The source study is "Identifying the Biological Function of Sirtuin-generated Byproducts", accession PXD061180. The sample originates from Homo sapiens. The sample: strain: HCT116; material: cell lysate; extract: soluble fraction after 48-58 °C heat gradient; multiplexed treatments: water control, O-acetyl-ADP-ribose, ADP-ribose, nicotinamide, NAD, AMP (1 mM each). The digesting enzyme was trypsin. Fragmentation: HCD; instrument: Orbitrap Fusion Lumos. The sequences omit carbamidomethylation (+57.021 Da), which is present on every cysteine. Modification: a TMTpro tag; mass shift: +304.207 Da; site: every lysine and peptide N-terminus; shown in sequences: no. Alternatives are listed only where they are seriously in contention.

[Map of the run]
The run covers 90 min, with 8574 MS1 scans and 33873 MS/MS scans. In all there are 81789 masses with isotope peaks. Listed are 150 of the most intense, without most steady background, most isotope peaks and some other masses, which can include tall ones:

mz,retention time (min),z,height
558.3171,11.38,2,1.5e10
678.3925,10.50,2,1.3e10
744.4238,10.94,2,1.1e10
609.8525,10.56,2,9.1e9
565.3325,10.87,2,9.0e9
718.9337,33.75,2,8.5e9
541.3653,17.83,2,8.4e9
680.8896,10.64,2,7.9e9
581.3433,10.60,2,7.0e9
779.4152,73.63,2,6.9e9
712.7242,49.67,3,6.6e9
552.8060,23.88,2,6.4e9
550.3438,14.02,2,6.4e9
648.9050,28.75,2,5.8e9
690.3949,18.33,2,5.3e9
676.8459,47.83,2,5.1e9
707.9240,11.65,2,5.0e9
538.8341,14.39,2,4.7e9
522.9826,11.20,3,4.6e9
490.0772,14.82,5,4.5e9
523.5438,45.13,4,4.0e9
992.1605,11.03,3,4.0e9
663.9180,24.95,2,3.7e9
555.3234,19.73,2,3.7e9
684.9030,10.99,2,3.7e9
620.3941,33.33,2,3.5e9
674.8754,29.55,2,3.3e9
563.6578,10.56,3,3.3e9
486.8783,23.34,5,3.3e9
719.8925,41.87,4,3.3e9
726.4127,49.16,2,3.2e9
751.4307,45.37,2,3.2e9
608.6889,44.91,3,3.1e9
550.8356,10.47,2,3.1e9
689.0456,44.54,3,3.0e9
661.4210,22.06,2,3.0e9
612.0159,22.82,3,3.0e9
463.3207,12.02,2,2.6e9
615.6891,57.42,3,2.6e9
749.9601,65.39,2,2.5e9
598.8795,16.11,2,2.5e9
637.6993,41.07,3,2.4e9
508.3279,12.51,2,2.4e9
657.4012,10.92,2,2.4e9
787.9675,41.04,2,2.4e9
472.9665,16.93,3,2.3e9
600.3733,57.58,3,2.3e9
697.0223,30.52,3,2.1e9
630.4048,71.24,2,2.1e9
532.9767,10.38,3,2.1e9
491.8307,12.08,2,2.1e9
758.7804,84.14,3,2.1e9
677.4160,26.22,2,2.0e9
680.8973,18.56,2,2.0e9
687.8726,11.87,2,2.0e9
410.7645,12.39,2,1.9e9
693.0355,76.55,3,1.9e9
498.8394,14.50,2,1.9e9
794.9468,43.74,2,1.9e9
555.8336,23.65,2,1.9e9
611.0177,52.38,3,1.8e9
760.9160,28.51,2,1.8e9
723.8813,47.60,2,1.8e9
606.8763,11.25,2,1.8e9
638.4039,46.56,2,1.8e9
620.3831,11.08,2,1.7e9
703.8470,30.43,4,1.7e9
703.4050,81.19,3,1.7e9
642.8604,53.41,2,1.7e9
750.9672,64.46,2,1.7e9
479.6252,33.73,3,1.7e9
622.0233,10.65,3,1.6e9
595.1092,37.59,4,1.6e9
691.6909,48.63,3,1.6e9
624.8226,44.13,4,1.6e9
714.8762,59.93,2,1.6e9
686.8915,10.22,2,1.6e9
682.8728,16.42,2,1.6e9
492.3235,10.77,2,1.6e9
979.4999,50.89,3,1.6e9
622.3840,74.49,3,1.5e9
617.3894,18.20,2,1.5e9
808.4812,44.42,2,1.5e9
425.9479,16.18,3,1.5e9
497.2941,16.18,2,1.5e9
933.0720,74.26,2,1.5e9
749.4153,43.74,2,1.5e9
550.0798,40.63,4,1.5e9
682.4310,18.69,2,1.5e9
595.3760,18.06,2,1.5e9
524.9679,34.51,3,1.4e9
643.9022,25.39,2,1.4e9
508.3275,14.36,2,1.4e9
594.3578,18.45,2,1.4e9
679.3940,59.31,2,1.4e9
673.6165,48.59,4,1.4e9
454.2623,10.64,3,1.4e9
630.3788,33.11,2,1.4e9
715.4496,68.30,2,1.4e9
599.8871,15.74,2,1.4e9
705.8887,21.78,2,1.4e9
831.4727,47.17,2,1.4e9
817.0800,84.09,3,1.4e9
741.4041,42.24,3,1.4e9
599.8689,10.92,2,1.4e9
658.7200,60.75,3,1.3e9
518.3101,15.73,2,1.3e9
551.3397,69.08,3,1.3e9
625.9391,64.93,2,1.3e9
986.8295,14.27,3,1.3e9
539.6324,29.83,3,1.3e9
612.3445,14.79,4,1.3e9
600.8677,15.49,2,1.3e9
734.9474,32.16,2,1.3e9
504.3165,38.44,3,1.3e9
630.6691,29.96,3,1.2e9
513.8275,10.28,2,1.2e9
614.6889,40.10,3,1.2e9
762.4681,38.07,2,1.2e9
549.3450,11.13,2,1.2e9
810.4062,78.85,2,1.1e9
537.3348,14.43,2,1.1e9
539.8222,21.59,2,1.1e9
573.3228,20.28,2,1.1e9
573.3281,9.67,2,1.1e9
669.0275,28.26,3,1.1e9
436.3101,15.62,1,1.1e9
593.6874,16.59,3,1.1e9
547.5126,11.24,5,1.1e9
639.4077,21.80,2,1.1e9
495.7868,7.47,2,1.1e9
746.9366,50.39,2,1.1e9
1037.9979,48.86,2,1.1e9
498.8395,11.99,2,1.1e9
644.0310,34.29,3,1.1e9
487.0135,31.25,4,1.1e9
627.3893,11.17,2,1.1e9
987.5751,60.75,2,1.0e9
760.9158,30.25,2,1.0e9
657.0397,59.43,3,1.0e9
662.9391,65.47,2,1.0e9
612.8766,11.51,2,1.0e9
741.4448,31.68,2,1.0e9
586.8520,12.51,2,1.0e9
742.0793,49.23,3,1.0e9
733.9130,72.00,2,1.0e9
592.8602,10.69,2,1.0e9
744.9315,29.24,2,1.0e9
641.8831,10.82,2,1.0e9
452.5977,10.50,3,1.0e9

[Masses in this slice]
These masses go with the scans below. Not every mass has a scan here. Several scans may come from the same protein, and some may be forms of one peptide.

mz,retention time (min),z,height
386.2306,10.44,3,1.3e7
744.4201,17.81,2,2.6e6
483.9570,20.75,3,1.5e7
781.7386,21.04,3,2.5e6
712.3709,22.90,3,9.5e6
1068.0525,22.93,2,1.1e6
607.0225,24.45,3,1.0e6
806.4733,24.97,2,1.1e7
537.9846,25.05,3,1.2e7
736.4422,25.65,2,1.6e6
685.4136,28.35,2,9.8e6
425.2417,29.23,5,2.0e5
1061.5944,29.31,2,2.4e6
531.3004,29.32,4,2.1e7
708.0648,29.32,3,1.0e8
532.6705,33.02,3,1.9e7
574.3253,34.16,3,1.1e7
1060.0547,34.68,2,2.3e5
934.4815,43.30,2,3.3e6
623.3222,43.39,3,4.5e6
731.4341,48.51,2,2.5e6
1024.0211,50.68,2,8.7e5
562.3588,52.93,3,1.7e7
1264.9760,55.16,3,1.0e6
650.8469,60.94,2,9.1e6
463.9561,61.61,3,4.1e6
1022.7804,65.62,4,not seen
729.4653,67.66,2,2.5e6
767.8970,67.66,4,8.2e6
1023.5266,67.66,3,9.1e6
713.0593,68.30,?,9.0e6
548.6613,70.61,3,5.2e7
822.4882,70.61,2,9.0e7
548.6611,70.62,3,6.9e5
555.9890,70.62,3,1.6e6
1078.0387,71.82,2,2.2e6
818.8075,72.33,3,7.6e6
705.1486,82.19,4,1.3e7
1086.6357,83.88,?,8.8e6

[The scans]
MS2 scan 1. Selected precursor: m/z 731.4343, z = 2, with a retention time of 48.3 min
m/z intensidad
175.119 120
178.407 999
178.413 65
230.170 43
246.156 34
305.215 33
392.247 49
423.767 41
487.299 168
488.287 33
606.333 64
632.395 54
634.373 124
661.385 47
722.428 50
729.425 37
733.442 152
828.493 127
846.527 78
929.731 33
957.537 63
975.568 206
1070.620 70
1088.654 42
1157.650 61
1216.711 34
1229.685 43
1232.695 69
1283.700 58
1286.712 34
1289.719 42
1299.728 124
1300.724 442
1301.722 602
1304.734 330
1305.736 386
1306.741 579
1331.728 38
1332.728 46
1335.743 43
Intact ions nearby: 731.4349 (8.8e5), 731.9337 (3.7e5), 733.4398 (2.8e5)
What each peak is: 175.12 -> y1 +R, 246.16 -> y2 +A, 487.30 -> y4 +IQ, 729.43 -> y6 +IE, 828.49 -> y7 +V, 957.54 -> y8 +E, 1070.62 -> y9 +L, 392.25 -> b1 +S, 634.37 -> b3 +LE, 733.44 -> b4 +V, 846.53 -> b5 +I, 975.57 -> b6 +E, 1088.65 -> b7 +I, 1216.71 -> b8 +Q, 722.43 -> p-H2O++, 305.22 -> cleaved tag
Candidates, best first:
1) SLEVIEIQAR (near certain)
Source protein: Citron Rho-interacting kinase (CIT, O14578)

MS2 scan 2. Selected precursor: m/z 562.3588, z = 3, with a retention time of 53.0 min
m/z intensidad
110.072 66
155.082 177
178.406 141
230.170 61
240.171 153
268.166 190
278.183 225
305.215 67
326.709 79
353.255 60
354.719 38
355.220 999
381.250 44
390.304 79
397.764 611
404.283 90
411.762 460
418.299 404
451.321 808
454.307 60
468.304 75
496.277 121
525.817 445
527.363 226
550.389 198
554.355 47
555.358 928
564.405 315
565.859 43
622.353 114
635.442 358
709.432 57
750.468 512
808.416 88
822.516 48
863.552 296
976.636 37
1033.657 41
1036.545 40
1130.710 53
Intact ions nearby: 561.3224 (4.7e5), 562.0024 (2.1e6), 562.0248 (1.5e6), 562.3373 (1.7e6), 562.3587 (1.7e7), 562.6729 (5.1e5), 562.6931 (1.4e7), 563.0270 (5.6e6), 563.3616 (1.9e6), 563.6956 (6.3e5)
What each peak is: 451.32 -> y1 +K, 564.41 -> y2 +I, 635.44 -> y3 +A, 750.47 -> y4 +D, 863.55 -> y5 +I, 976.64 -> y6 +I, 1033.66 -> y7 +G, 1130.71 -> y8 +P, 565.86 -> y8++, 418.30 -> b1 +L, 555.36 -> b2 +H, 278.18 -> b2++, 326.71 -> b3++ +P, 709.43 -> b4 +G, 355.22 -> b4++, 822.52 -> b5 +I, 411.76 -> b5++, 468.30 -> b6++ +I, 525.82 -> b7++ +D, 390.30 -> a1, 527.36 -> a2, 155.08 -> int(PG), 268.17 -> int(PGI), 381.25 -> int(PGII), 496.28 -> int(PGIID), 110.07 -> immonium H, 305.22 -> cleaved tag
Candidates, best first:
1) LHPGIIDAIK (near certain)
Source protein: Torsin-1B (TOR1B, O14657)

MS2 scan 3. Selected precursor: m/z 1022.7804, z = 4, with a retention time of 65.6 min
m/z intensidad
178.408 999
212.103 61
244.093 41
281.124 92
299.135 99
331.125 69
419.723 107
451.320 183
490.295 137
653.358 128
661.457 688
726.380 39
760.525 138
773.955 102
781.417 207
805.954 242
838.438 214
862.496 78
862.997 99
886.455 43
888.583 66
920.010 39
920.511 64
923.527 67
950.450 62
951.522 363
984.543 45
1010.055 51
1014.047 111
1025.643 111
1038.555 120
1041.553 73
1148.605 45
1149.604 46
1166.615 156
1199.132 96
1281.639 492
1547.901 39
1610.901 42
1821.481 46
What each peak is: 451.32 -> y1 +K, 661.46 -> y3 +PI, 760.53 -> y4 +V, 888.58 -> y5 +Q, 1025.64 -> y6 +H, 1610.90 -> y11, 805.95 -> y11++, 862.50 -> y12++ +L, 920.01 -> y13++ +D, 1041.55 -> y15++ +DQ, 490.30 -> b2 +GQ, 653.36 -> b3 +Y, 781.42 -> b4 +Q, 838.44 -> b5 +G, 951.52 -> b6 +L, 1038.56 -> b7 +S, 1166.62 -> b8 +Q, 1281.64 -> b9 +D, 773.96 -> y11-CH4SO++, 1148.61 -> b8-H2O, 923.53 -> a6, 212.10 -> int(PN), 244.09 -> int(QD), 281.12 -> int(PNS-H2O), 299.14 -> int(PNS), 331.13 -> int(SQD), 863.00 -> y12++ iso1, 920.51 -> y13++ iso1, 1149.60 -> b8-H2O iso1
Candidates, best first:
1) GQYQGLSQDPNSLSNLDQDLPNNM(ox)IHQVPIK (near certain)
Source protein: UDP-glucose:glycoprotein glucosyltransferase 1 (UGGT1, Q9NYU2)

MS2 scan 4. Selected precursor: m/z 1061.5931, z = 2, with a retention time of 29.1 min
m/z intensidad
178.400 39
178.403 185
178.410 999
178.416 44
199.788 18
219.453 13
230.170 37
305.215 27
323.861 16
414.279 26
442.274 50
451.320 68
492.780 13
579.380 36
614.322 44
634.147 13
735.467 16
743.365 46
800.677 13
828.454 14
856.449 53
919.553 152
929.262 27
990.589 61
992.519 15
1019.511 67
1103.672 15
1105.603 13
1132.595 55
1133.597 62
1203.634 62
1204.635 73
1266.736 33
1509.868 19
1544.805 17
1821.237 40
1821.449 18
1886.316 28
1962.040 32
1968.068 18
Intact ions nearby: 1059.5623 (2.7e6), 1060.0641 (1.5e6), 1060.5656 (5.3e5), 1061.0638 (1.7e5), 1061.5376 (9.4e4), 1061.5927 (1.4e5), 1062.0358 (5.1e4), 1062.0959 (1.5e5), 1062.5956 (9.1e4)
What each peak is: 451.32 -> y1 +K, 579.38 -> y2 +Q, 735.47 -> y4 +GV, 919.55 -> y6 +PS, 990.59 -> y7 +A, 1103.67 -> y8 +I, 1266.74 -> y9 +Y, 442.27 -> b1 +H, 614.32 -> b3 +GD, 743.37 -> b4 +E, 856.45 -> b5 +I, 1019.51 -> b6 +Y, 1132.60 -> b7 +I, 1203.63 -> b8 +A, 414.28 -> a1, 828.45 -> a5, 305.22 -> cleaved tag, 1133.60 -> b7 iso1, 1204.64 -> b8 iso1
Candidates, best first:
1) HGDEIYIAPSGVQK (near certain)
Source protein: Methylthioribulose-1-phosphate dehydratase (APIP, Q96GX9)

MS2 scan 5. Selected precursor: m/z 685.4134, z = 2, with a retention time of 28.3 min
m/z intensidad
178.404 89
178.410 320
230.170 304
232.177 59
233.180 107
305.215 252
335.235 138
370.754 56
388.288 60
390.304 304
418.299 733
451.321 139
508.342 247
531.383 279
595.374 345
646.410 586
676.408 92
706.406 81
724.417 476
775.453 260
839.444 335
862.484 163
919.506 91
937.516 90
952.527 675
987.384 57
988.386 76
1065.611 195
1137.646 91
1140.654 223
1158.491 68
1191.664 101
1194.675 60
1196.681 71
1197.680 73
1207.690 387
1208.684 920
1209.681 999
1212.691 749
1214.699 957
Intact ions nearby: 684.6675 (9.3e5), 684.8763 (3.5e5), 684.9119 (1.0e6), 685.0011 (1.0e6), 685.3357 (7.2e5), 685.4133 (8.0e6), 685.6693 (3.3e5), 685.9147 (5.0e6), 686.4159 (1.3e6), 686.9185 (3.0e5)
What each peak is: 451.32 -> y1 +K, 508.34 -> y2 +G, 595.37 -> y3 +S, 724.42 -> y4 +E, 839.44 -> y5 +D, 952.53 -> y6 +L, 418.30 -> b1 +I, 531.38 -> b2 +L, 646.41 -> b3 +D, 775.45 -> b4 +E, 862.48 -> b5 +S, 919.51 -> b6 +G, 706.41 -> y4-H2O, 390.30 -> a1, 676.41 -> p-H2O++, 305.22 -> cleaved tag
Candidates, best first:
1) ILDESGK (near certain)
Source protein: Protein disulfide-isomerase A4 (PDIA4, P13667)

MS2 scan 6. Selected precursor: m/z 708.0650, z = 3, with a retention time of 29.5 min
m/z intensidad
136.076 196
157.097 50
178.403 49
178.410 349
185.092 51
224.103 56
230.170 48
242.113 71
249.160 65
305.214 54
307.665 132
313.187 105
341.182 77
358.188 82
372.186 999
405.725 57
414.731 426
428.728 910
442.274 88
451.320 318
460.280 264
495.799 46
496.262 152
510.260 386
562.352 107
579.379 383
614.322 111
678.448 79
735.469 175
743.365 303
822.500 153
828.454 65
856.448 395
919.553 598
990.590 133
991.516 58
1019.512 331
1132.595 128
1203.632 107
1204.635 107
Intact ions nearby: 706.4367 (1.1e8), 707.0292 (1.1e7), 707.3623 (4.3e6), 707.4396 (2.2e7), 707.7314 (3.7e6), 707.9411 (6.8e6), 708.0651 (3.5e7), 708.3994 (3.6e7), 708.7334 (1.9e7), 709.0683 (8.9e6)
Same neutral mass as scan 4, at another charge and at about the same time. The peaks in common include scan 4's b6, b7, b8, y1, y2, y4, y6 and y7.
What each peak is: 451.32 -> y1 +K, 579.38 -> y2 +Q, 678.45 -> y3 +V, 735.47 -> y4 +G, 822.50 -> y5 +S, 919.55 -> y6 +P, 460.28 -> y6++, 990.59 -> y7 +A, 495.80 -> y7++, 442.27 -> b1 +H, 614.32 -> b3 +GD, 307.67 -> b3++, 743.37 -> b4 +E, 372.19 -> b4++, 856.45 -> b5 +I, 428.73 -> b5++, 1019.51 -> b6 +Y, 510.26 -> b6++, 1132.60 -> b7 +I, 1203.63 -> b8 +A, 562.35 -> y2-NH3, 828.45 -> a5, 991.52 -> a6, 157.10 -> int(GV), 185.09 -> int(PS), 224.10 -> int(PSG-H2O), 242.11 -> int(PSG), 341.18 -> int(PSGV), 136.08 -> immonium Y, 305.21 -> cleaved tag, 1204.64 -> b8 iso1
Candidates, best first:
1) HGDEIYIAPSGVQK (near certain)
Source protein: Methylthioribulose-1-phosphate dehydratase (APIP, Q96GX9)

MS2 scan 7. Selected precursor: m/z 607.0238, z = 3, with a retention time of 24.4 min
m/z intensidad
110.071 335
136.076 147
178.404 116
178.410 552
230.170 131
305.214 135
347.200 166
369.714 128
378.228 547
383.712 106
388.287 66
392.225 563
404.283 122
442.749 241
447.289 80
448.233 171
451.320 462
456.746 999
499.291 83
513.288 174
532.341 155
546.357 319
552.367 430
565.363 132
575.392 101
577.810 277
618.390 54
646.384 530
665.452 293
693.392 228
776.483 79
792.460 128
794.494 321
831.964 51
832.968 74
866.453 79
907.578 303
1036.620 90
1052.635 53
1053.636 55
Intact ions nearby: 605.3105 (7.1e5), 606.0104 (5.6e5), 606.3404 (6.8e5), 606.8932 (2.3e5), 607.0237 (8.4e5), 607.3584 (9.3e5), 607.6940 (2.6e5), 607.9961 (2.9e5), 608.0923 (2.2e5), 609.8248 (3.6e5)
What each peak is: 451.32 -> y1 +K, 552.37 -> y2 +T, 665.45 -> y3 +L, 794.49 -> y4 +E, 907.58 -> y5 +I, 1036.62 -> y6 +E, 404.28 -> b1 +V, 532.34 -> b2 +Q, 646.38 -> b3 +N, 392.23 -> b4++ +H, 456.75 -> b5++ +E, 513.29 -> b6++ +I, 577.81 -> b7++ +E, 776.48 -> y4-H2O, 383.71 -> b4-NH3++, 448.23 -> b5-NH3++, 618.39 -> a3, 110.07 -> immonium H, 305.21 -> cleaved tag
Candidates, best first:
1) VQNHEIELTK (near certain)
Source protein: Phospholipid-transporting ATPase IG (ATP11C, Q8NB49)
Apparently also in the isolation window: AAVM(ox)VYDDANK, 3+, precursor 607.66. Ions: 447.29 -> b2, 546.36 -> b3, 565.36 -> y2, 693.39 -> b4, 792.46 -> b5, 866.45 -> y5

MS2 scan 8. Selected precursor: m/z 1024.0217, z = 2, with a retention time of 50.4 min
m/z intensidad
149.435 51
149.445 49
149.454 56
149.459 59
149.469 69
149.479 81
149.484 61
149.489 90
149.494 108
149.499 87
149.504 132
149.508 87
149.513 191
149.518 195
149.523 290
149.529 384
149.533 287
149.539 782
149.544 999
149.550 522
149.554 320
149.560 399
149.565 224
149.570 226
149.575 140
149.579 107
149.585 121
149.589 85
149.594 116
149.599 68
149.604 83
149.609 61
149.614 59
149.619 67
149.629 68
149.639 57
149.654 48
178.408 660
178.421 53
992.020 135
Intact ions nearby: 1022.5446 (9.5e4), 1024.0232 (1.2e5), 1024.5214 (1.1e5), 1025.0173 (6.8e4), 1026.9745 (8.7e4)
What each peak is: 992.02 -> p-CH4SO++
Candidates, best first:
1) SYDFEFM(ox)QVEK (toss-up)
Source protein: Vacuolar protein sorting-associated protein 26A (VPS26A, O75436), if the peptide is right

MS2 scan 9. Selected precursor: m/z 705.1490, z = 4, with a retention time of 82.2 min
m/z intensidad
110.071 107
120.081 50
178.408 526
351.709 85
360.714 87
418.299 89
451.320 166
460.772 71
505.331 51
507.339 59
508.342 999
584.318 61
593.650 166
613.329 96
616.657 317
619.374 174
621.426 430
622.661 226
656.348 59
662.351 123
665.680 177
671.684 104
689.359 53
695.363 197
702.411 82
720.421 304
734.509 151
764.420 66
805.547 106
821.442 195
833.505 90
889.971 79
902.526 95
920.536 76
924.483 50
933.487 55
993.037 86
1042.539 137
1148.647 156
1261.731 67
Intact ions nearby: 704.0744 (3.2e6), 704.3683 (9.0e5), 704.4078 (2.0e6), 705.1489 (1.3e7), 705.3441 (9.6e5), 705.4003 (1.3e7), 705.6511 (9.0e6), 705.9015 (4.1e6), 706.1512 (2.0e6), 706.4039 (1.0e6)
What each peak is: 451.32 -> y1 +K, 508.34 -> y2 +G, 621.43 -> y3 +L, 734.51 -> y4 +L, 805.55 -> y5 +A, 993.04 -> y15++, 418.30 -> b1 +L, 505.33 -> b2 +S, 619.37 -> b3 +N, 720.42 -> b4 +T, 833.51 -> b5 +L, 920.54 -> b6 +S, 1148.65 -> b8 +LD, 1261.73 -> b9 +I, 764.42 -> b11++ +HE, 821.44 -> b12++ +N, 889.97 -> b13++ +H, 593.65 -> b13+++, 933.49 -> b14++ +S, 622.66 -> b14+++, 671.68 -> b15+++ +F, 1042.54 -> b16++ +A, 695.36 -> b16+++, 702.41 -> b4-H2O, 902.53 -> b6-H2O, 924.48 -> b14-H2O++, 110.07 -> immonium H, 120.08 -> immonium F
Candidates, best first:
1) LSNTLSLDIHENHSFALLGK (near certain)
Source protein: Tripeptidyl-peptidase 2 (TPP2, P29144)

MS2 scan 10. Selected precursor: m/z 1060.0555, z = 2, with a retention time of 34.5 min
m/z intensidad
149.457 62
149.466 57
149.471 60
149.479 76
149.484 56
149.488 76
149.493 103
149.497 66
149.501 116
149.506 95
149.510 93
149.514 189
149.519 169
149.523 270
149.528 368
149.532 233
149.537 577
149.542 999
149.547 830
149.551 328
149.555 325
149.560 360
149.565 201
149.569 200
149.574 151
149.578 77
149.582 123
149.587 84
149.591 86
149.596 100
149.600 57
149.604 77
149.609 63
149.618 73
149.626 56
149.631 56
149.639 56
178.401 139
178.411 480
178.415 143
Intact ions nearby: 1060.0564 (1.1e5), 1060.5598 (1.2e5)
What each peak is: no ion series assigned
Candidates, best first:
1) MMDVQGSTQDSAIK (toss-up)
Source protein: Protein disulfide-isomerase A4 (PDIA4, P13667), if the peptide is right

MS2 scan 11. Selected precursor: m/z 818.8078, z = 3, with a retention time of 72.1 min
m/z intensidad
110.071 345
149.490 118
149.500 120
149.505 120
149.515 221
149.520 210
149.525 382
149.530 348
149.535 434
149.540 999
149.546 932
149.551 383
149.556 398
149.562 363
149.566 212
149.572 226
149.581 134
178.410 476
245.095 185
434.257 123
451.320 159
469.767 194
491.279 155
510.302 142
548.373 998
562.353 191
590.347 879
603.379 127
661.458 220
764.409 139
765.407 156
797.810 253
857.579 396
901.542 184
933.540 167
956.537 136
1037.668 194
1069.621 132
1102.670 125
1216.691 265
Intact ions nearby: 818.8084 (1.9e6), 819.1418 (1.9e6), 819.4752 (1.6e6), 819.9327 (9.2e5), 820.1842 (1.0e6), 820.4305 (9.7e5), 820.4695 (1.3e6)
What each peak is: 451.32 -> y1 +K, 548.37 -> y2 +P, 661.46 -> y3 +L, 857.58 -> y5 +PV, 434.26 -> b1 +E, 491.28 -> b2 +G, 590.35 -> b3 +V, 956.54 -> b7, 1069.62 -> b8 +L, 1216.69 -> b9 +F, 1037.67 -> y7-CH4SO, 562.35 -> a3, 110.07 -> immonium H
Candidates, best first:
1) EGVPPTALFHPM(ox)PVLPK (near certain)
Source protein: RNA polymerase II subunit A C-terminal domain phosphatase (CTDP1, Q9Y5B0)

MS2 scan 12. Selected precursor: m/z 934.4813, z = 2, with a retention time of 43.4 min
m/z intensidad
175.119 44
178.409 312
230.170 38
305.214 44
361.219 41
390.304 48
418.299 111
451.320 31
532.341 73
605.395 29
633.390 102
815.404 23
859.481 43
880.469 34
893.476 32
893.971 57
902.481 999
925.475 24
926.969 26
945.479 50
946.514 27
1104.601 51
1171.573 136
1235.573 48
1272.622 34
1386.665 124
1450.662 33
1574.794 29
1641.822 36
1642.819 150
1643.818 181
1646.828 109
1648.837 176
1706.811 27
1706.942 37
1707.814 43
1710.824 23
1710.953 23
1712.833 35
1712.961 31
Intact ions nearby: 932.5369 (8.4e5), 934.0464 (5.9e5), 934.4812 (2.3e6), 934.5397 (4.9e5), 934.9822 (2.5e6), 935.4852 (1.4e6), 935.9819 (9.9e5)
What each peak is: 175.12 -> y1 +R, 361.22 -> y3 +SV, 1235.57 -> y10, 1450.66 -> y12 +NT, 418.30 -> b1 +L, 532.34 -> b2 +N, 633.39 -> b3 +T, 859.48 -> b5 +PE, 946.51 -> b6 +S, 945.48 -> y8-CH4SO, 1171.57 -> y10-CH4SO, 1272.62 -> y11-CH4SO, 1386.67 -> y12-CH4SO, 390.30 -> a1, 605.40 -> a3, 902.48 -> p-CH4SO++, 925.48 -> p-H2O++, 305.21 -> cleaved tag
Candidates, best first:
1) LNTPESWM(ox)VESVR (very likely)
2) LNTPESW(ox)MVESVR (long shot)
The fragments leave the site open.
Source protein: UDP-glucose:glycoprotein glucosyltransferase 1 (UGGT1, Q9NYU2)

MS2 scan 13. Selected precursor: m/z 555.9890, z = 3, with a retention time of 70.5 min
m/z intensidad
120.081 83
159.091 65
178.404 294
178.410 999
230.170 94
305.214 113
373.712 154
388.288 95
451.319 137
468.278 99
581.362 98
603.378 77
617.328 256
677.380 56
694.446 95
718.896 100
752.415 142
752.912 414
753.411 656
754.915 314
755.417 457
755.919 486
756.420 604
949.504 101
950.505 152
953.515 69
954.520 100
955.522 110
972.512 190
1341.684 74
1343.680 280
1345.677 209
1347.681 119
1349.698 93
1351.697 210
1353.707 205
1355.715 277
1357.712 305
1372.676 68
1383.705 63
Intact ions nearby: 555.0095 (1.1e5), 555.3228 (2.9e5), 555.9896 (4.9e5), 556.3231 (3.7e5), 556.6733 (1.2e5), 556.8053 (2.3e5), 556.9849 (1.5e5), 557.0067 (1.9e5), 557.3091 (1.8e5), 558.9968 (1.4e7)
What each peak is: 451.32 -> y1 +K, 972.51 -> y5, 468.28 -> b1 +Y, 581.36 -> b2 +L, 694.45 -> b3 +I, 305.21 -> cleaved tag
Candidates, best first:
1) YLIPELCK plus a sodium ion in place of a proton (+21.982 Da), site not determined (toss-up)
Source protein: Methylthioribulose-1-phosphate dehydratase (APIP, Q96GX9), if the peptide is right

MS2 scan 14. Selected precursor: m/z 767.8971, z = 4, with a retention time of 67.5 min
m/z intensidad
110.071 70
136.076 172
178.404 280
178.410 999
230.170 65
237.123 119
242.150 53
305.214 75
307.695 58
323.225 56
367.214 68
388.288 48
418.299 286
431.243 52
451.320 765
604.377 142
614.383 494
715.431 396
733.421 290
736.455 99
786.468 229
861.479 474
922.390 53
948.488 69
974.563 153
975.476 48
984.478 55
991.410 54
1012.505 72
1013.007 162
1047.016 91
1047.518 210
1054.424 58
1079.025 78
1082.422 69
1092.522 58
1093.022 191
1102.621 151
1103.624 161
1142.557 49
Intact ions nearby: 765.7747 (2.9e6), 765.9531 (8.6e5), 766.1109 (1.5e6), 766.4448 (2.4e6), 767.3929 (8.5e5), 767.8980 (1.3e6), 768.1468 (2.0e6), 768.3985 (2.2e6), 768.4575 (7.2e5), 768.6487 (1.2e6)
What each peak is: 451.32 -> y1 +K, 614.38 -> y2 +Y, 307.70 -> y2++, 715.43 -> y3 +T, 786.47 -> y4 +A, 418.30 -> b1 +I, 604.38 -> b2 +W, 733.42 -> b3 +E, 861.48 -> b4 +Q, 974.56 -> b5 +I, 1102.62 -> b6 +Q, 1012.51 -> b14++, 1092.52 -> b15++ +C, 242.15 -> int(QI), 110.07 -> immonium H, 136.08 -> immonium Y, 305.21 -> cleaved tag, 1013.01 -> b14++ iso1, 1103.62 -> b6 iso1
Candidates, best first:
1) IWEQIQPDLHTNDECVATYK (near certain)
Source protein: Aminoacyl tRNA synthase complex-interacting multifunctional protein 1 (AIMP1, Q12904)

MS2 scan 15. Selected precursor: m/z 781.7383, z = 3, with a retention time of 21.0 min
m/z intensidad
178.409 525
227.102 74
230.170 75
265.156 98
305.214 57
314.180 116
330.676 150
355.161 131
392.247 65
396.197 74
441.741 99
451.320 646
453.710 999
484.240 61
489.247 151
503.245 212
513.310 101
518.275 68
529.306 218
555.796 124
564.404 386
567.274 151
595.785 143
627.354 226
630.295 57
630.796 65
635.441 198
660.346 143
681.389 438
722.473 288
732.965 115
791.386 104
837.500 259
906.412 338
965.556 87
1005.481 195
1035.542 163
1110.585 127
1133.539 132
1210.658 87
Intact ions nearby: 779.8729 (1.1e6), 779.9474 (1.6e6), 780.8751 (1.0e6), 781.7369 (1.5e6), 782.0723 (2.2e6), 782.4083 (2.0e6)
What each peak is: 451.32 -> y1 +K, 564.40 -> y2 +I, 635.44 -> y3 +A, 722.47 -> y4 +S, 837.50 -> y5 +D, 965.56 -> y6 +Q, 1210.66 -> y9 +GST, 392.25 -> b1 +S, 529.31 -> b2 +H, 265.16 -> b2++, 660.35 -> b3 +M, 330.68 -> b3++, 791.39 -> b4 +M, 396.20 -> b4++, 906.41 -> b5 +D, 453.71 -> b5++, 1005.48 -> b6 +V, 503.25 -> b6++, 1133.54 -> b7 +Q, 567.27 -> b7++, 595.79 -> b8++ +G, 630.30 -> b9-H2O++, 305.21 -> cleaved tag, 630.80 -> b9-H2O++ iso1
Candidates, best first:
1) SHMMDVQGSTQDSAIK (near certain)
Source protein: Protein disulfide-isomerase A4 (PDIA4, P13667)

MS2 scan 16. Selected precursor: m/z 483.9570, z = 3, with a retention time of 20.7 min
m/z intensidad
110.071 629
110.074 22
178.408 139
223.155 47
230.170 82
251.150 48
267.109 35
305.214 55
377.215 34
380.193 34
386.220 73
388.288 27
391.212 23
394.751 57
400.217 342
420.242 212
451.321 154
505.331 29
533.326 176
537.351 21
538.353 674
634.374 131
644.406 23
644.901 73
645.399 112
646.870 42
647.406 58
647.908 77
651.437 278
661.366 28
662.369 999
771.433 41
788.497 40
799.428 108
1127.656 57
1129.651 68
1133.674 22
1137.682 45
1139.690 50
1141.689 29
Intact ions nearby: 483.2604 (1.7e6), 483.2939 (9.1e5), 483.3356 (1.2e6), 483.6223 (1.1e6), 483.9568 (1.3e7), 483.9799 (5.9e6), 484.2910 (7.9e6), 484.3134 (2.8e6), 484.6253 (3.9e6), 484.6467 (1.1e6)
What each peak is: 451.32 -> y1 +K, 538.35 -> y2 +S, 651.44 -> y3 +L, 788.50 -> y4 +H, 394.75 -> y4++, 420.24 -> b1 +D, 533.33 -> b2 +L, 662.37 -> b3 +E, 799.43 -> b4 +H, 400.22 -> b4++, 391.21 -> b4-H2O++, 505.33 -> a2, 634.37 -> a3, 771.43 -> a4, 223.16 -> int(HL-CO), 251.15 -> int(HL), 267.11 -> int(EH), 380.19 -> int(LEH), 110.07 -> immonium H, 305.21 -> cleaved tag
Candidates, best first:
1) DLEHLSK (near certain)
Source protein: Protein disulfide-isomerase A4 (PDIA4, P13667)

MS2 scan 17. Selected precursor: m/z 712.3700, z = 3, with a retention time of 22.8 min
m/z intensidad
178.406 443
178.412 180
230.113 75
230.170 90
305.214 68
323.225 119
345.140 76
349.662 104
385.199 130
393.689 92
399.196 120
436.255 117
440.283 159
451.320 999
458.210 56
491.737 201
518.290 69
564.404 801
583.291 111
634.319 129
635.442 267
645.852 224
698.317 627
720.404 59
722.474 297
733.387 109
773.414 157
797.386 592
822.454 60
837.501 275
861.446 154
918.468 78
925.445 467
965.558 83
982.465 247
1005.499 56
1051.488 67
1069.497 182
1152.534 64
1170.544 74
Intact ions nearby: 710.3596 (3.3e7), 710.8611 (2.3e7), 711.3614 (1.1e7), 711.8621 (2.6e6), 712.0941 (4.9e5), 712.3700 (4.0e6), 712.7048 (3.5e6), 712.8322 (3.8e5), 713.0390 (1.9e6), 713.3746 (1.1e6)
Compared with scan 15, this peptide measures about 208.10 Da lighter. Shared peaks include that scan's y1, y2, y3, y4, y5 and y6. Moved by the same mass: scan 15's b4 to 583.29 (b2 here), b5 to 698.32 (b3 here), b6 to 797.39 (b4 here), b7 to 925.45 (b5 here).
What each peak is: 451.32 -> y1 +K, 564.40 -> y2 +I, 635.44 -> y3 +A, 722.47 -> y4 +S, 837.50 -> y5 +D, 965.56 -> y6 +Q, 436.26 -> b1 +M, 583.29 -> b2 +M(ox), 698.32 -> b3 +D, 797.39 -> b4 +V, 925.45 -> b5 +Q, 982.47 -> b6 +G, 1069.50 -> b7 +S, 1170.54 -> b8 +T, 634.32 -> b3-CH4SO, 733.39 -> b4-CH4SO, 861.45 -> b5-CH4SO, 918.47 -> b6-CH4SO, 1005.50 -> b7-CH4SO, 1051.49 -> b7-H2O, 1152.53 -> b8-H2O, 230.11 -> int(TQ), 345.14 -> int(TQD), 305.21 -> cleaved tag
Candidates, best first:
1) MM(ox)DVQGSTQDSAIK (very likely)
2) M(ox)MDVQGSTQDSAIK (long shot)
The fragments leave the site open.
Source protein: Protein disulfide-isomerase A4 (PDIA4, P13667)

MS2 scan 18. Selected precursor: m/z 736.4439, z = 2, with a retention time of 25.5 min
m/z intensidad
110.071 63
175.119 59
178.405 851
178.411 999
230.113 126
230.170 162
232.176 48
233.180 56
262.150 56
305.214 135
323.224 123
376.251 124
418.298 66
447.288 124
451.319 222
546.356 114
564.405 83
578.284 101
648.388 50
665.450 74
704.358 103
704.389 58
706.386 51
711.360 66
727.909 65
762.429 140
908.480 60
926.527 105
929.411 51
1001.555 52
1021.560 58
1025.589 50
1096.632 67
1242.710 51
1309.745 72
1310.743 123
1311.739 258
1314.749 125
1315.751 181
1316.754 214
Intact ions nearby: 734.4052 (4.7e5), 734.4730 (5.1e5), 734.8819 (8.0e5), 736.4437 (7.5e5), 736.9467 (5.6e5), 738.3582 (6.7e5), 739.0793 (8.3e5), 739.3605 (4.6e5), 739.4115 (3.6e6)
What each peak is: 451.32 -> y1 +K, 564.41 -> y2 +L, 665.45 -> y3 +T, 926.53 -> y5 +CT, 1025.59 -> y6 +V, 1096.63 -> y7 +A, 376.25 -> b1 +A, 447.29 -> b2 +A, 546.36 -> b3 +V, 706.39 -> b4 +C, 908.48 -> b6 +TT, 1021.56 -> b7 +L, 305.21 -> cleaved tag
Candidates, best first:
1) AAVCTTLK (near certain)
Source protein: Phospholipid-transporting ATPase IG (ATP11C, Q8NB49)

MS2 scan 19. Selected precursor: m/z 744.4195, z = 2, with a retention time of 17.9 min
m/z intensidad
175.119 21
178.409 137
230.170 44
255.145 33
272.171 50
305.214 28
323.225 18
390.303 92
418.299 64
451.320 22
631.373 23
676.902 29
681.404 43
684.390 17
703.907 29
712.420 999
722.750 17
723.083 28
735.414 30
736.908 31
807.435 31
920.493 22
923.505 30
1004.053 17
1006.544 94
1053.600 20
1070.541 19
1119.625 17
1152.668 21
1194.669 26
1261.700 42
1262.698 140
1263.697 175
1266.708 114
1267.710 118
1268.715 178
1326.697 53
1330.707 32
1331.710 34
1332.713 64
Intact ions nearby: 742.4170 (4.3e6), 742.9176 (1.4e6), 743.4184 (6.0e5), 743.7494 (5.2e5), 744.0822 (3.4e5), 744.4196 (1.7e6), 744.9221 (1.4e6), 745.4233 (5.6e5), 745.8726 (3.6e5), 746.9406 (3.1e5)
What each peak is: 175.12 -> y1 +R, 272.17 -> y2 +P, 681.40 -> y6, 923.51 -> y8 +NQ, 1070.54 -> y9 +M(ox), 418.30 -> b1 +I, 807.44 -> b4 +M(ox)NQ, 255.15 -> y2-NH3, 1006.54 -> y9-CH4SO, 1053.60 -> b7-CH4SO, 1152.67 -> b8-CH4SO, 390.30 -> a1, 712.42 -> p-CH4SO++, 735.41 -> p-H2O++, 305.21 -> cleaved tag
Candidates, best first:
1) IM(ox)NQPNVVPR (likely)
Source protein: UDP-glucose:glycoprotein glucosyltransferase 1 (UGGT1, Q9NYU2), if the peptide is right

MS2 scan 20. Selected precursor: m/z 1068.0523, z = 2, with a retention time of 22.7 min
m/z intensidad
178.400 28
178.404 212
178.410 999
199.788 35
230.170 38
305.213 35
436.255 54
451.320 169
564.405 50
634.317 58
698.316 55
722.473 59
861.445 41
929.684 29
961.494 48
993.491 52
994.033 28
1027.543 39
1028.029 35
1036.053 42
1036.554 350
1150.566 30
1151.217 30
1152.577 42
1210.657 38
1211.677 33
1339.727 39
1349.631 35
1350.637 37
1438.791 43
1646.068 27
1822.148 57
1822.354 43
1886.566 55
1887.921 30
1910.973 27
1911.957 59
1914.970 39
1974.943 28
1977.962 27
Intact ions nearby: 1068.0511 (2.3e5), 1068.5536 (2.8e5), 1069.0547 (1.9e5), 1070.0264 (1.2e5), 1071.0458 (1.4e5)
The same neutral mass as scan 17, at another charge and at about the same time. Shared peaks include scan 17's b1, b3, y1, y2 and y4.
What each peak is: 451.32 -> y1 +K, 564.41 -> y2 +I, 722.47 -> y4 +SA, 1210.66 -> y9, 436.26 -> b1 +M, 698.32 -> b3 +M(ox)D, 634.32 -> b3-CH4SO, 861.45 -> b5-CH4SO, 1349.63 -> b10-CH4SO, 1036.05 -> p-CH4SO++, 305.21 -> cleaved tag, 1350.64 -> b10-CH4SO iso1
Candidates, best first:
1) MM(ox)DVQGSTQDSAIK (very likely)
2) M(ox)MDVQGSTQDSAIK (long shot)
The fragments leave the site open.
Source protein: Protein disulfide-isomerase A4 (PDIA4, P13667)

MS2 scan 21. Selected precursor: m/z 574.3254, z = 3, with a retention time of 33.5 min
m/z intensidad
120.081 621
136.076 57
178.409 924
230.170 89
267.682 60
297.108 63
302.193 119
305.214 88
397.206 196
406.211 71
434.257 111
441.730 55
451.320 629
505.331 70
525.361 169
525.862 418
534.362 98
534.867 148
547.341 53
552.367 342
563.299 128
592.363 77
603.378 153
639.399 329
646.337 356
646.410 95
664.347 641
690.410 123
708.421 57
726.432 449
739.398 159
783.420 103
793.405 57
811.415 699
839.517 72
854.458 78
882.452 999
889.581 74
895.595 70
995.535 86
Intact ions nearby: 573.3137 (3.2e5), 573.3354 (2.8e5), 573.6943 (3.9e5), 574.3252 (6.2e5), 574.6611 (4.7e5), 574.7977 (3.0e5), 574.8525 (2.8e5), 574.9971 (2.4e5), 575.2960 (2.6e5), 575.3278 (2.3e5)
What each peak is: 451.32 -> y1 +K, 552.37 -> y2 +T, 639.40 -> y3 +S, 726.43 -> y4 +S, 839.52 -> y5 +L, 434.26 -> b1 +E, 563.30 -> b2 +E, 664.35 -> b3 +T, 811.42 -> b4 +F, 882.45 -> b5 +A, 995.54 -> b6 +L, 534.36 -> y2-H2O, 267.68 -> y2-H2O++, 708.42 -> y4-H2O, 646.34 -> b3-H2O, 793.41 -> b4-H2O, 783.42 -> a4, 854.46 -> a5, 120.08 -> immonium F, 305.21 -> cleaved tag
Candidates, best first:
1) EETFALSSTK (near certain)
Source protein: Coatomer subunit gamma-2 (COPG2, Q9UBF2)

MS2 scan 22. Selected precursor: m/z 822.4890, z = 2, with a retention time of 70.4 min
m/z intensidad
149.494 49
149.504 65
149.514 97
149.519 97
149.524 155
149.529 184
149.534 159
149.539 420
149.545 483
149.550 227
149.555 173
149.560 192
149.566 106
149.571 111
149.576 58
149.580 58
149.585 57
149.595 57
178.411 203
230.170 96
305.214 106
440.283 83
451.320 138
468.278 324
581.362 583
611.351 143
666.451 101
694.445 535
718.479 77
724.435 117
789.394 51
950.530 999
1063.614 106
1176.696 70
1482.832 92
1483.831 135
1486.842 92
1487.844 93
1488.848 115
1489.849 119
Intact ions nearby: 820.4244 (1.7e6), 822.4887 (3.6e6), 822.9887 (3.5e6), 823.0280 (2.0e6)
What each peak is: 451.32 -> y1 +K, 611.35 -> y2 +C, 724.44 -> y3 +L, 950.53 -> y5 +PE, 1063.61 -> y6 +I, 1176.70 -> y7 +L, 468.28 -> b1 +Y, 581.36 -> b2 +L, 694.45 -> b3 +I, 440.28 -> a1, 666.45 -> a3, 305.21 -> cleaved tag
Candidates, best first:
1) YLIPELCK (near certain)
Source protein: Methylthioribulose-1-phosphate dehydratase (APIP, Q96GX9)

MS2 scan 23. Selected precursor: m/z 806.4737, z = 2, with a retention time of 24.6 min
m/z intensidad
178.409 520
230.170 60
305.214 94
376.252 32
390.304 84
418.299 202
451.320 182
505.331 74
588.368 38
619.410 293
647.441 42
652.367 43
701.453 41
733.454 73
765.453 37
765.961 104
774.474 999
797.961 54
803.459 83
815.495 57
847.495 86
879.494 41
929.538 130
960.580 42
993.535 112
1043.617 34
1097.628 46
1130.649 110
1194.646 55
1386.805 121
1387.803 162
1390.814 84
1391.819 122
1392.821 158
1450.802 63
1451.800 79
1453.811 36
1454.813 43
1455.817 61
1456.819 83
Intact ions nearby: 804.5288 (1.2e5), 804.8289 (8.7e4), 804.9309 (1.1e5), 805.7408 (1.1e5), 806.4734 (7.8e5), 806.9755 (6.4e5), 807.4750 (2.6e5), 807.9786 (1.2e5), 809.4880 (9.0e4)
What each peak is: 451.32 -> y1 +K, 619.41 -> y3 +PA, 733.45 -> y4 +N, 847.50 -> y5 +N, 960.58 -> y6 +I, 1194.65 -> y8 +SM(ox), 418.30 -> b1 +I, 505.33 -> b2 +S, 652.37 -> b3 +M(ox), 765.45 -> b4 +I, 879.49 -> b5 +N, 993.54 -> b6 +N, 1043.62 -> y7-CH4SO, 1130.65 -> y8-CH4SO, 588.37 -> b3-CH4SO, 701.45 -> b4-CH4SO, 815.50 -> b5-CH4SO, 929.54 -> b6-CH4SO, 1097.63 -> b8-CH4SO, 390.30 -> a1, 774.47 -> p-CH4SO++, 797.96 -> p-NH3++, 305.21 -> cleaved tag
Candidates, best first:
1) ISM(ox)INNPAK (near certain)
Source protein: UDP-glucose:glycoprotein glucosyltransferase 1 (UGGT1, Q9NYU2)

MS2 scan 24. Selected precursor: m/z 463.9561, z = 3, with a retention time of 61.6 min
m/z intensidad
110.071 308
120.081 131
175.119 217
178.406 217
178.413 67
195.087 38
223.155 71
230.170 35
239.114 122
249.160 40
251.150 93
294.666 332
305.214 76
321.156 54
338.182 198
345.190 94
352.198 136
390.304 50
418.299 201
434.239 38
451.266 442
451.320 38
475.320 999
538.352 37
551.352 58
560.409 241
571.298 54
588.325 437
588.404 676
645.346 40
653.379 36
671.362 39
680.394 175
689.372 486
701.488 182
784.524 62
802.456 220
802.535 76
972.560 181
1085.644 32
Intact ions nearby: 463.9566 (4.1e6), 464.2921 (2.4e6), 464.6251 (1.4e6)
What each peak is: 175.12 -> y1 +R, 338.18 -> y2 +Y, 451.27 -> y3 +L, 588.33 -> y4 +H, 294.67 -> y4++, 689.37 -> y5 +T, 345.19 -> y5++, 802.46 -> y6 +L, 972.56 -> y8 +GI, 418.30 -> b1 +L, 475.32 -> b2 +G, 588.40 -> b3 +I, 701.49 -> b4 +L, 802.54 -> b5 +T, 321.16 -> y2-NH3, 434.24 -> y3-NH3, 571.30 -> y4-NH3, 671.36 -> y5-H2O, 784.52 -> b5-H2O, 390.30 -> a1, 560.41 -> a3, 223.16 -> int(HL-CO), 239.11 -> int(TH), 251.15 -> int(HL), 352.20 -> int(LTH), 110.07 -> immonium H, 305.21 -> cleaved tag
Candidates, best first:
1) LGILTHLYR (near certain)
Source protein: N-acetyl-D-glucosamine kinase (NAGK, Q9UJ70)

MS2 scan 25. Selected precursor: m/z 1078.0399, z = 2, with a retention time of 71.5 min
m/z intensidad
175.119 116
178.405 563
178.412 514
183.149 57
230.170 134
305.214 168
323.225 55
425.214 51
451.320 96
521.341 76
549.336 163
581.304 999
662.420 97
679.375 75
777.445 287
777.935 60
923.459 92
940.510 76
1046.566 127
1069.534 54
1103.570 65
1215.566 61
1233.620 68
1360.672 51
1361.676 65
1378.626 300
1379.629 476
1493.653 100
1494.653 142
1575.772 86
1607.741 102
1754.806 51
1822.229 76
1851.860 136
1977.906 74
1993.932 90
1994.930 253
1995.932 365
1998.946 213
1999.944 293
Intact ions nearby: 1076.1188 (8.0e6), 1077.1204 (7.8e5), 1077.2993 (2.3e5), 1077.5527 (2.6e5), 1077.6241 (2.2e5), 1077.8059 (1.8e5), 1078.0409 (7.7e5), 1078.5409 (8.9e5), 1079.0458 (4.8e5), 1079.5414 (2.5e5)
What each peak is: 175.12 -> y1 +R, 425.21 -> y3 +SY, 581.30 -> y5 +GV, 923.46 -> y8 +QVD, 1215.57 -> y10 +YE, 1378.63 -> y11 +Y, 1493.65 -> y12 +D, 549.34 -> b2 +PF, 662.42 -> b3 +L, 777.45 -> b4 +D, 940.51 -> b5 +Y, 1103.57 -> b6 +Y, 1360.67 -> b8 +EQ, 521.34 -> a2, 305.21 -> cleaved tag, 1361.68 -> b8 iso1, 1379.63 -> y11 iso1, 1494.65 -> y12 iso1
Candidates, best first:
1) PFLDYYEQVDGVSYR (near certain)
Source protein: Torsin-1B (TOR1B, O14657)

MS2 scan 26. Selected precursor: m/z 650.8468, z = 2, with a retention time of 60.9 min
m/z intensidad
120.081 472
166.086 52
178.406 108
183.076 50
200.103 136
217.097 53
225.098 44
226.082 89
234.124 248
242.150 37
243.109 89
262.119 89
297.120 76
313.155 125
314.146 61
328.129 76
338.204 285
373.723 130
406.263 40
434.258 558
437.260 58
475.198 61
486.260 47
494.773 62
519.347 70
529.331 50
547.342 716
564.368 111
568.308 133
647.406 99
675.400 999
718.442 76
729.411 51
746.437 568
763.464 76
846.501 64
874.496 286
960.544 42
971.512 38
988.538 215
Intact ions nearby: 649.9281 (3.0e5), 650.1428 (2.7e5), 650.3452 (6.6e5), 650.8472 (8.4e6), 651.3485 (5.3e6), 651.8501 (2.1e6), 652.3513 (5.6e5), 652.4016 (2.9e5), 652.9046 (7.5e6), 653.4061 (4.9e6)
What each peak is: 166.09 -> y1 +F, 313.16 -> y2 +F, 434.26 -> b1 +E, 547.34 -> b2 +I, 675.40 -> b3 +Q, 746.44 -> b4 +A, 874.50 -> b5 +Q, 988.54 -> b6 +N, 529.33 -> b2-H2O, 729.41 -> b4-NH3, 971.51 -> b6-NH3, 406.26 -> a1, 519.35 -> a2, 647.41 -> a3, 718.44 -> a4, 846.50 -> a5, 960.54 -> a6, 200.10 -> int(QA), 234.12 -> int(NF-CO), 242.15 -> int(IQ), 243.11 -> int(QN), 262.12 -> int(NF), 314.15 -> int(AQN), 120.08 -> immonium F
Candidates, best first:
1) EIQAQNFF (near certain)
Source protein: N-acetyl-D-glucosamine kinase (NAGK, Q9UJ70)

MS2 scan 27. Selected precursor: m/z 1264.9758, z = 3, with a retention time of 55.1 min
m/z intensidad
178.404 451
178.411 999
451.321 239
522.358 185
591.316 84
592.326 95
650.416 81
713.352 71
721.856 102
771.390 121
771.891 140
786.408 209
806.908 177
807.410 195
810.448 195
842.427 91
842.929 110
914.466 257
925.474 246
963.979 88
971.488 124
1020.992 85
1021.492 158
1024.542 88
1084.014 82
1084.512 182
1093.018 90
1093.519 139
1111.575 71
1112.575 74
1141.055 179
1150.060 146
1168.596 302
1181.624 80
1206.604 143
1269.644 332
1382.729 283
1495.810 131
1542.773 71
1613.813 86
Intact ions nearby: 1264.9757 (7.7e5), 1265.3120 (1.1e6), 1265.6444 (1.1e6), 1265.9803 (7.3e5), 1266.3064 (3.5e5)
What each peak is: 451.32 -> y1 +K, 522.36 -> y2 +A, 650.42 -> y3 +Q, 810.45 -> y4 +C, 925.47 -> y5 +D, 1024.54 -> y6 +V, 1111.58 -> y7 +S, 1168.60 -> y8 +G, 1269.64 -> y9 +T, 1382.73 -> y10 +L, 1495.81 -> y11 +I, 592.33 -> b3 +GTE, 786.41 -> b5 +GH, 914.47 -> b6 +Q, 971.49 -> b7 +G, 1181.62 -> b9 +PL, 591.32 -> b9++, 721.86 -> b11++ +TC, 771.39 -> b12++ +V, 806.91 -> b13++ +A, 842.43 -> b14++ +A, 1020.99 -> b17++ +NQD, 1093.02 -> b19++ +GS, 1084.01 -> b19-H2O++, 1084.51 -> b19-NH3++, 1141.06 -> b20-NH3++, 771.89 -> b12++ iso1, 807.41 -> b13++ iso1, 842.93 -> b14++ iso1, 1021.49 -> b17++ iso1, 1093.52 -> b19++ iso1, 1112.58 -> y7 iso1
Candidates, best first:
1) GTEGHQGPLTCVAANQDGSLILTGSVDCQAK (near certain)
Source protein: Angio-associated migratory cell protein (AAMP, Q13685)

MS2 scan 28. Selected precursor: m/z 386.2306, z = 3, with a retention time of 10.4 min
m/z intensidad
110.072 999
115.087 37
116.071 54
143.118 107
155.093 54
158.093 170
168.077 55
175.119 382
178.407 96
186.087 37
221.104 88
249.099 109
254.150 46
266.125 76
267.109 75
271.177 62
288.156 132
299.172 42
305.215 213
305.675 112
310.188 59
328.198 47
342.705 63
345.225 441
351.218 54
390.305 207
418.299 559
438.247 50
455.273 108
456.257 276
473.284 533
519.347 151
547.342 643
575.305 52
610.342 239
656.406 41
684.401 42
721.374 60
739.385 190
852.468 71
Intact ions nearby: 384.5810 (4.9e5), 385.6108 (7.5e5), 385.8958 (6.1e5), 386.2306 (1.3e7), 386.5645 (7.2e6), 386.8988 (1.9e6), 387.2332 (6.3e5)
What each peak is: 175.12 -> y1 +R, 345.23 -> y3 +GI, 473.28 -> y4 +Q, 610.34 -> y5 +H, 305.68 -> y5++, 739.39 -> y6 +E, 418.30 -> b1 +L, 547.34 -> b2 +E, 684.40 -> b3 +H, 342.71 -> b3++, 158.09 -> y1-NH3, 271.18 -> y2-NH3, 328.20 -> y3-NH3, 455.27 -> y4-H2O, 456.26 -> y4-NH3, 721.37 -> y6-H2O, 390.31 -> a1, 519.35 -> a2, 656.41 -> a3, 186.09 -> int(QG), 249.10 -> int(EH-H2O), 266.13 -> int(HQ), 267.11 -> int(EH), 299.17 -> int(QGI), 110.07 -> immonium H, 305.22 -> cleaved tag
Candidates, best first:
1) LEHQGIR (near certain)
Source protein: Vacuolar protein sorting-associated protein 26A (VPS26A, O75436)

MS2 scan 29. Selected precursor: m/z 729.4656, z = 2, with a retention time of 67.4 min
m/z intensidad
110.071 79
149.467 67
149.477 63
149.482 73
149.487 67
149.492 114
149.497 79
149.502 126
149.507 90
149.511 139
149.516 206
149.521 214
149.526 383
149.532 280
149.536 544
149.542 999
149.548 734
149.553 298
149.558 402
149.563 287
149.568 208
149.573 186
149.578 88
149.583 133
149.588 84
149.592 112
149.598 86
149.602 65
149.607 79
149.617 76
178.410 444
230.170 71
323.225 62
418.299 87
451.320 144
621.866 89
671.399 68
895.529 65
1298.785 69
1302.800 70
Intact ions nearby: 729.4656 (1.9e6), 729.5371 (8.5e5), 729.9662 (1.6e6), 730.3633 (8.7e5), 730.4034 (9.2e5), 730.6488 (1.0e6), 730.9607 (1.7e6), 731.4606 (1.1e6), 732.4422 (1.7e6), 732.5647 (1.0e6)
What each peak is: no ion series assigned
Candidates, best first: no peptide assigned

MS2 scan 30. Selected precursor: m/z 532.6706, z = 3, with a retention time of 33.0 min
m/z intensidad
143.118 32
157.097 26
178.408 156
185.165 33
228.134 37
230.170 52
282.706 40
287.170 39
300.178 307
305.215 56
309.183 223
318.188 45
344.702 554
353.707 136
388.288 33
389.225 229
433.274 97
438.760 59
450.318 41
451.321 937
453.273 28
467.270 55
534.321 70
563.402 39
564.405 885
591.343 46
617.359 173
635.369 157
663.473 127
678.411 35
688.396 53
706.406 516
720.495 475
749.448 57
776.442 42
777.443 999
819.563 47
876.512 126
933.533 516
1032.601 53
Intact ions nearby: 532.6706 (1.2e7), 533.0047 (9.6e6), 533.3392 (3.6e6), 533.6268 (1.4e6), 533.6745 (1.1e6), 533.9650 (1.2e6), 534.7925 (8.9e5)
What each peak is: 451.32 -> y1 +K, 564.41 -> y2 +L, 282.71 -> y2++, 663.47 -> y3 +V, 720.50 -> y4 +G, 819.56 -> y5 +V, 433.27 -> b1 +Q, 534.32 -> b2 +T, 635.37 -> b3 +T, 706.41 -> b4 +A, 777.44 -> b5 +A, 876.51 -> b6 +V, 933.53 -> b7 +G, 1032.60 -> b8 +V, 617.36 -> b3-H2O, 688.40 -> b4-H2O, 678.41 -> a4, 749.45 -> a5, 157.10 -> int(VG), 228.13 -> int(AVG), 305.22 -> cleaved tag
Candidates, best first:
1) QTTAAVGVLK (near certain)
Source protein: Lysine-specific demethylase RSBN1L (RSBN1L, Q6PCB5)

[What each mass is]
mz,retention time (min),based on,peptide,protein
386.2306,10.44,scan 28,LEHQGIR,VPS26A
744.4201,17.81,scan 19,IM(ox)NQPNVVPR (uncertain),"UGGT1, if the peptide is right"
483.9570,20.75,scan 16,DLEHLSK,PDIA4
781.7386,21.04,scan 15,SHMMDVQGSTQDSAIK,PDIA4
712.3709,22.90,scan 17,MM(ox)DVQGSTQDSAIK (site uncertain),PDIA4
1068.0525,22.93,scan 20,MM(ox)DVQGSTQDSAIK (site uncertain),PDIA4
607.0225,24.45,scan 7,VQNHEIELTK,ATP11C
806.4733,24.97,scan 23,ISM(ox)INNPAK,UGGT1
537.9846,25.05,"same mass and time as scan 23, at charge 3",ISM(ox)INNPAK,UGGT1
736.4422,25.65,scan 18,AAVCTTLK,ATP11C
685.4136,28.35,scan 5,ILDESGK,PDIA4
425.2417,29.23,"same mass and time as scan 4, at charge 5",HGDEIYIAPSGVQK,APIP
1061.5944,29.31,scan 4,HGDEIYIAPSGVQK,APIP
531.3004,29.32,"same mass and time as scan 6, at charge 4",HGDEIYIAPSGVQK,APIP
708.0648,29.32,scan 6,HGDEIYIAPSGVQK,APIP
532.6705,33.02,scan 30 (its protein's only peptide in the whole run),QTTAAVGVLK,RSBN1L (rests on one peptide)
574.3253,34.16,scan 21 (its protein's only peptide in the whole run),EETFALSSTK,COPG2 (rests on one peptide)
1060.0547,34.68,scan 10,MMDVQGSTQDSAIK (uncertain),"PDIA4, if the peptide is right"
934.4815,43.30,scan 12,LNTPESWM(ox)VESVR (site uncertain),UGGT1
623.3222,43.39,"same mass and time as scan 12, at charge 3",LNTPESWM(ox)VESVR (site uncertain),UGGT1
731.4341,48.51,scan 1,SLEVIEIQAR,CIT
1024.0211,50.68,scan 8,SYDFEFM(ox)QVEK (uncertain),"VPS26A, if the peptide is right"
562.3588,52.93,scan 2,LHPGIIDAIK,TOR1B
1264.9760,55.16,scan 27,GTEGHQGPLTCVAANQDGSLILTGSVDCQAK,AAMP
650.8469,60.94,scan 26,EIQAQNFF,NAGK
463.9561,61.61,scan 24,LGILTHLYR,NAGK
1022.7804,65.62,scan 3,GQYQGLSQDPNSLSNLDQDLPNNM(ox)IHQVPIK,UGGT1
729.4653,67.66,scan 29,not assigned,-
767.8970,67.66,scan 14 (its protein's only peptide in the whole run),IWEQIQPDLHTNDECVATYK,AIMP1 (rests on one peptide)
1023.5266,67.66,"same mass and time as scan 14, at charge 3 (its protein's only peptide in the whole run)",IWEQIQPDLHTNDECVATYK,AIMP1 (rests on one peptide)
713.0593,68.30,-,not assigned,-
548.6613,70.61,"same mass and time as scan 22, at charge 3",YLIPELCK,APIP
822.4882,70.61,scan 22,YLIPELCK,APIP
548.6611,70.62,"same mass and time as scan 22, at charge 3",YLIPELCK,APIP
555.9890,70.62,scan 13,"YLIPELCK plus a sodium ion in place of a proton (+21.982 Da), site not determined (only a guess)","APIP, if the peptide is right"
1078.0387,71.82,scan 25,PFLDYYEQVDGVSYR,TOR1B
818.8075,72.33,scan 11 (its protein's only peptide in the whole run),EGVPPTALFHPM(ox)PVLPK,CTDP1 (rests on one peptide)
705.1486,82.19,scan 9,LSNTLSLDIHENHSFALLGK,TPP2
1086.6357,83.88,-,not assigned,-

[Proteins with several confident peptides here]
- Scans 2 and 25: 2 peptides of Torsin-1B (TOR1B, O14657). These scans cover residues 182-206 of its 336 residues.
- Scans 3, 12 and 23: 3 peptides of UDP-glucose:glycoprotein glucosyltransferase 1 (UGGT1, Q9NYU2). These scans cover residues 793-801, 1074-1086 and 1436-1466 of its 1555 residues. Scan 19 may belong here too.
- Scans 4, 6 and 22: 2 peptides of Methylthioribulose-1-phosphate dehydratase (APIP, Q96GX9). These scans cover residues 26-33 and 52-65 of its 242 residues. Scan 13 may belong here too.
- Scans 5, 15, 16, 17 and 20: 4 peptides of Protein disulfide-isomerase A4 (PDIA4, P13667). These scans cover residues 371-386, 478-484 and 623-629 of its 645 residues. Scan 10 may belong here too.
- Scans 7 and 18: 2 peptides of Phospholipid-transporting ATPase IG (ATP11C, Q8NB49). These scans cover residues 306-313 and 576-585 of its 1132 residues.
- Scans 24 and 26: 2 peptides of N-acetyl-D-glucosamine kinase (NAGK, Q9UJ70). These scans cover residues 198-206 and 292-299 of its 344 residues.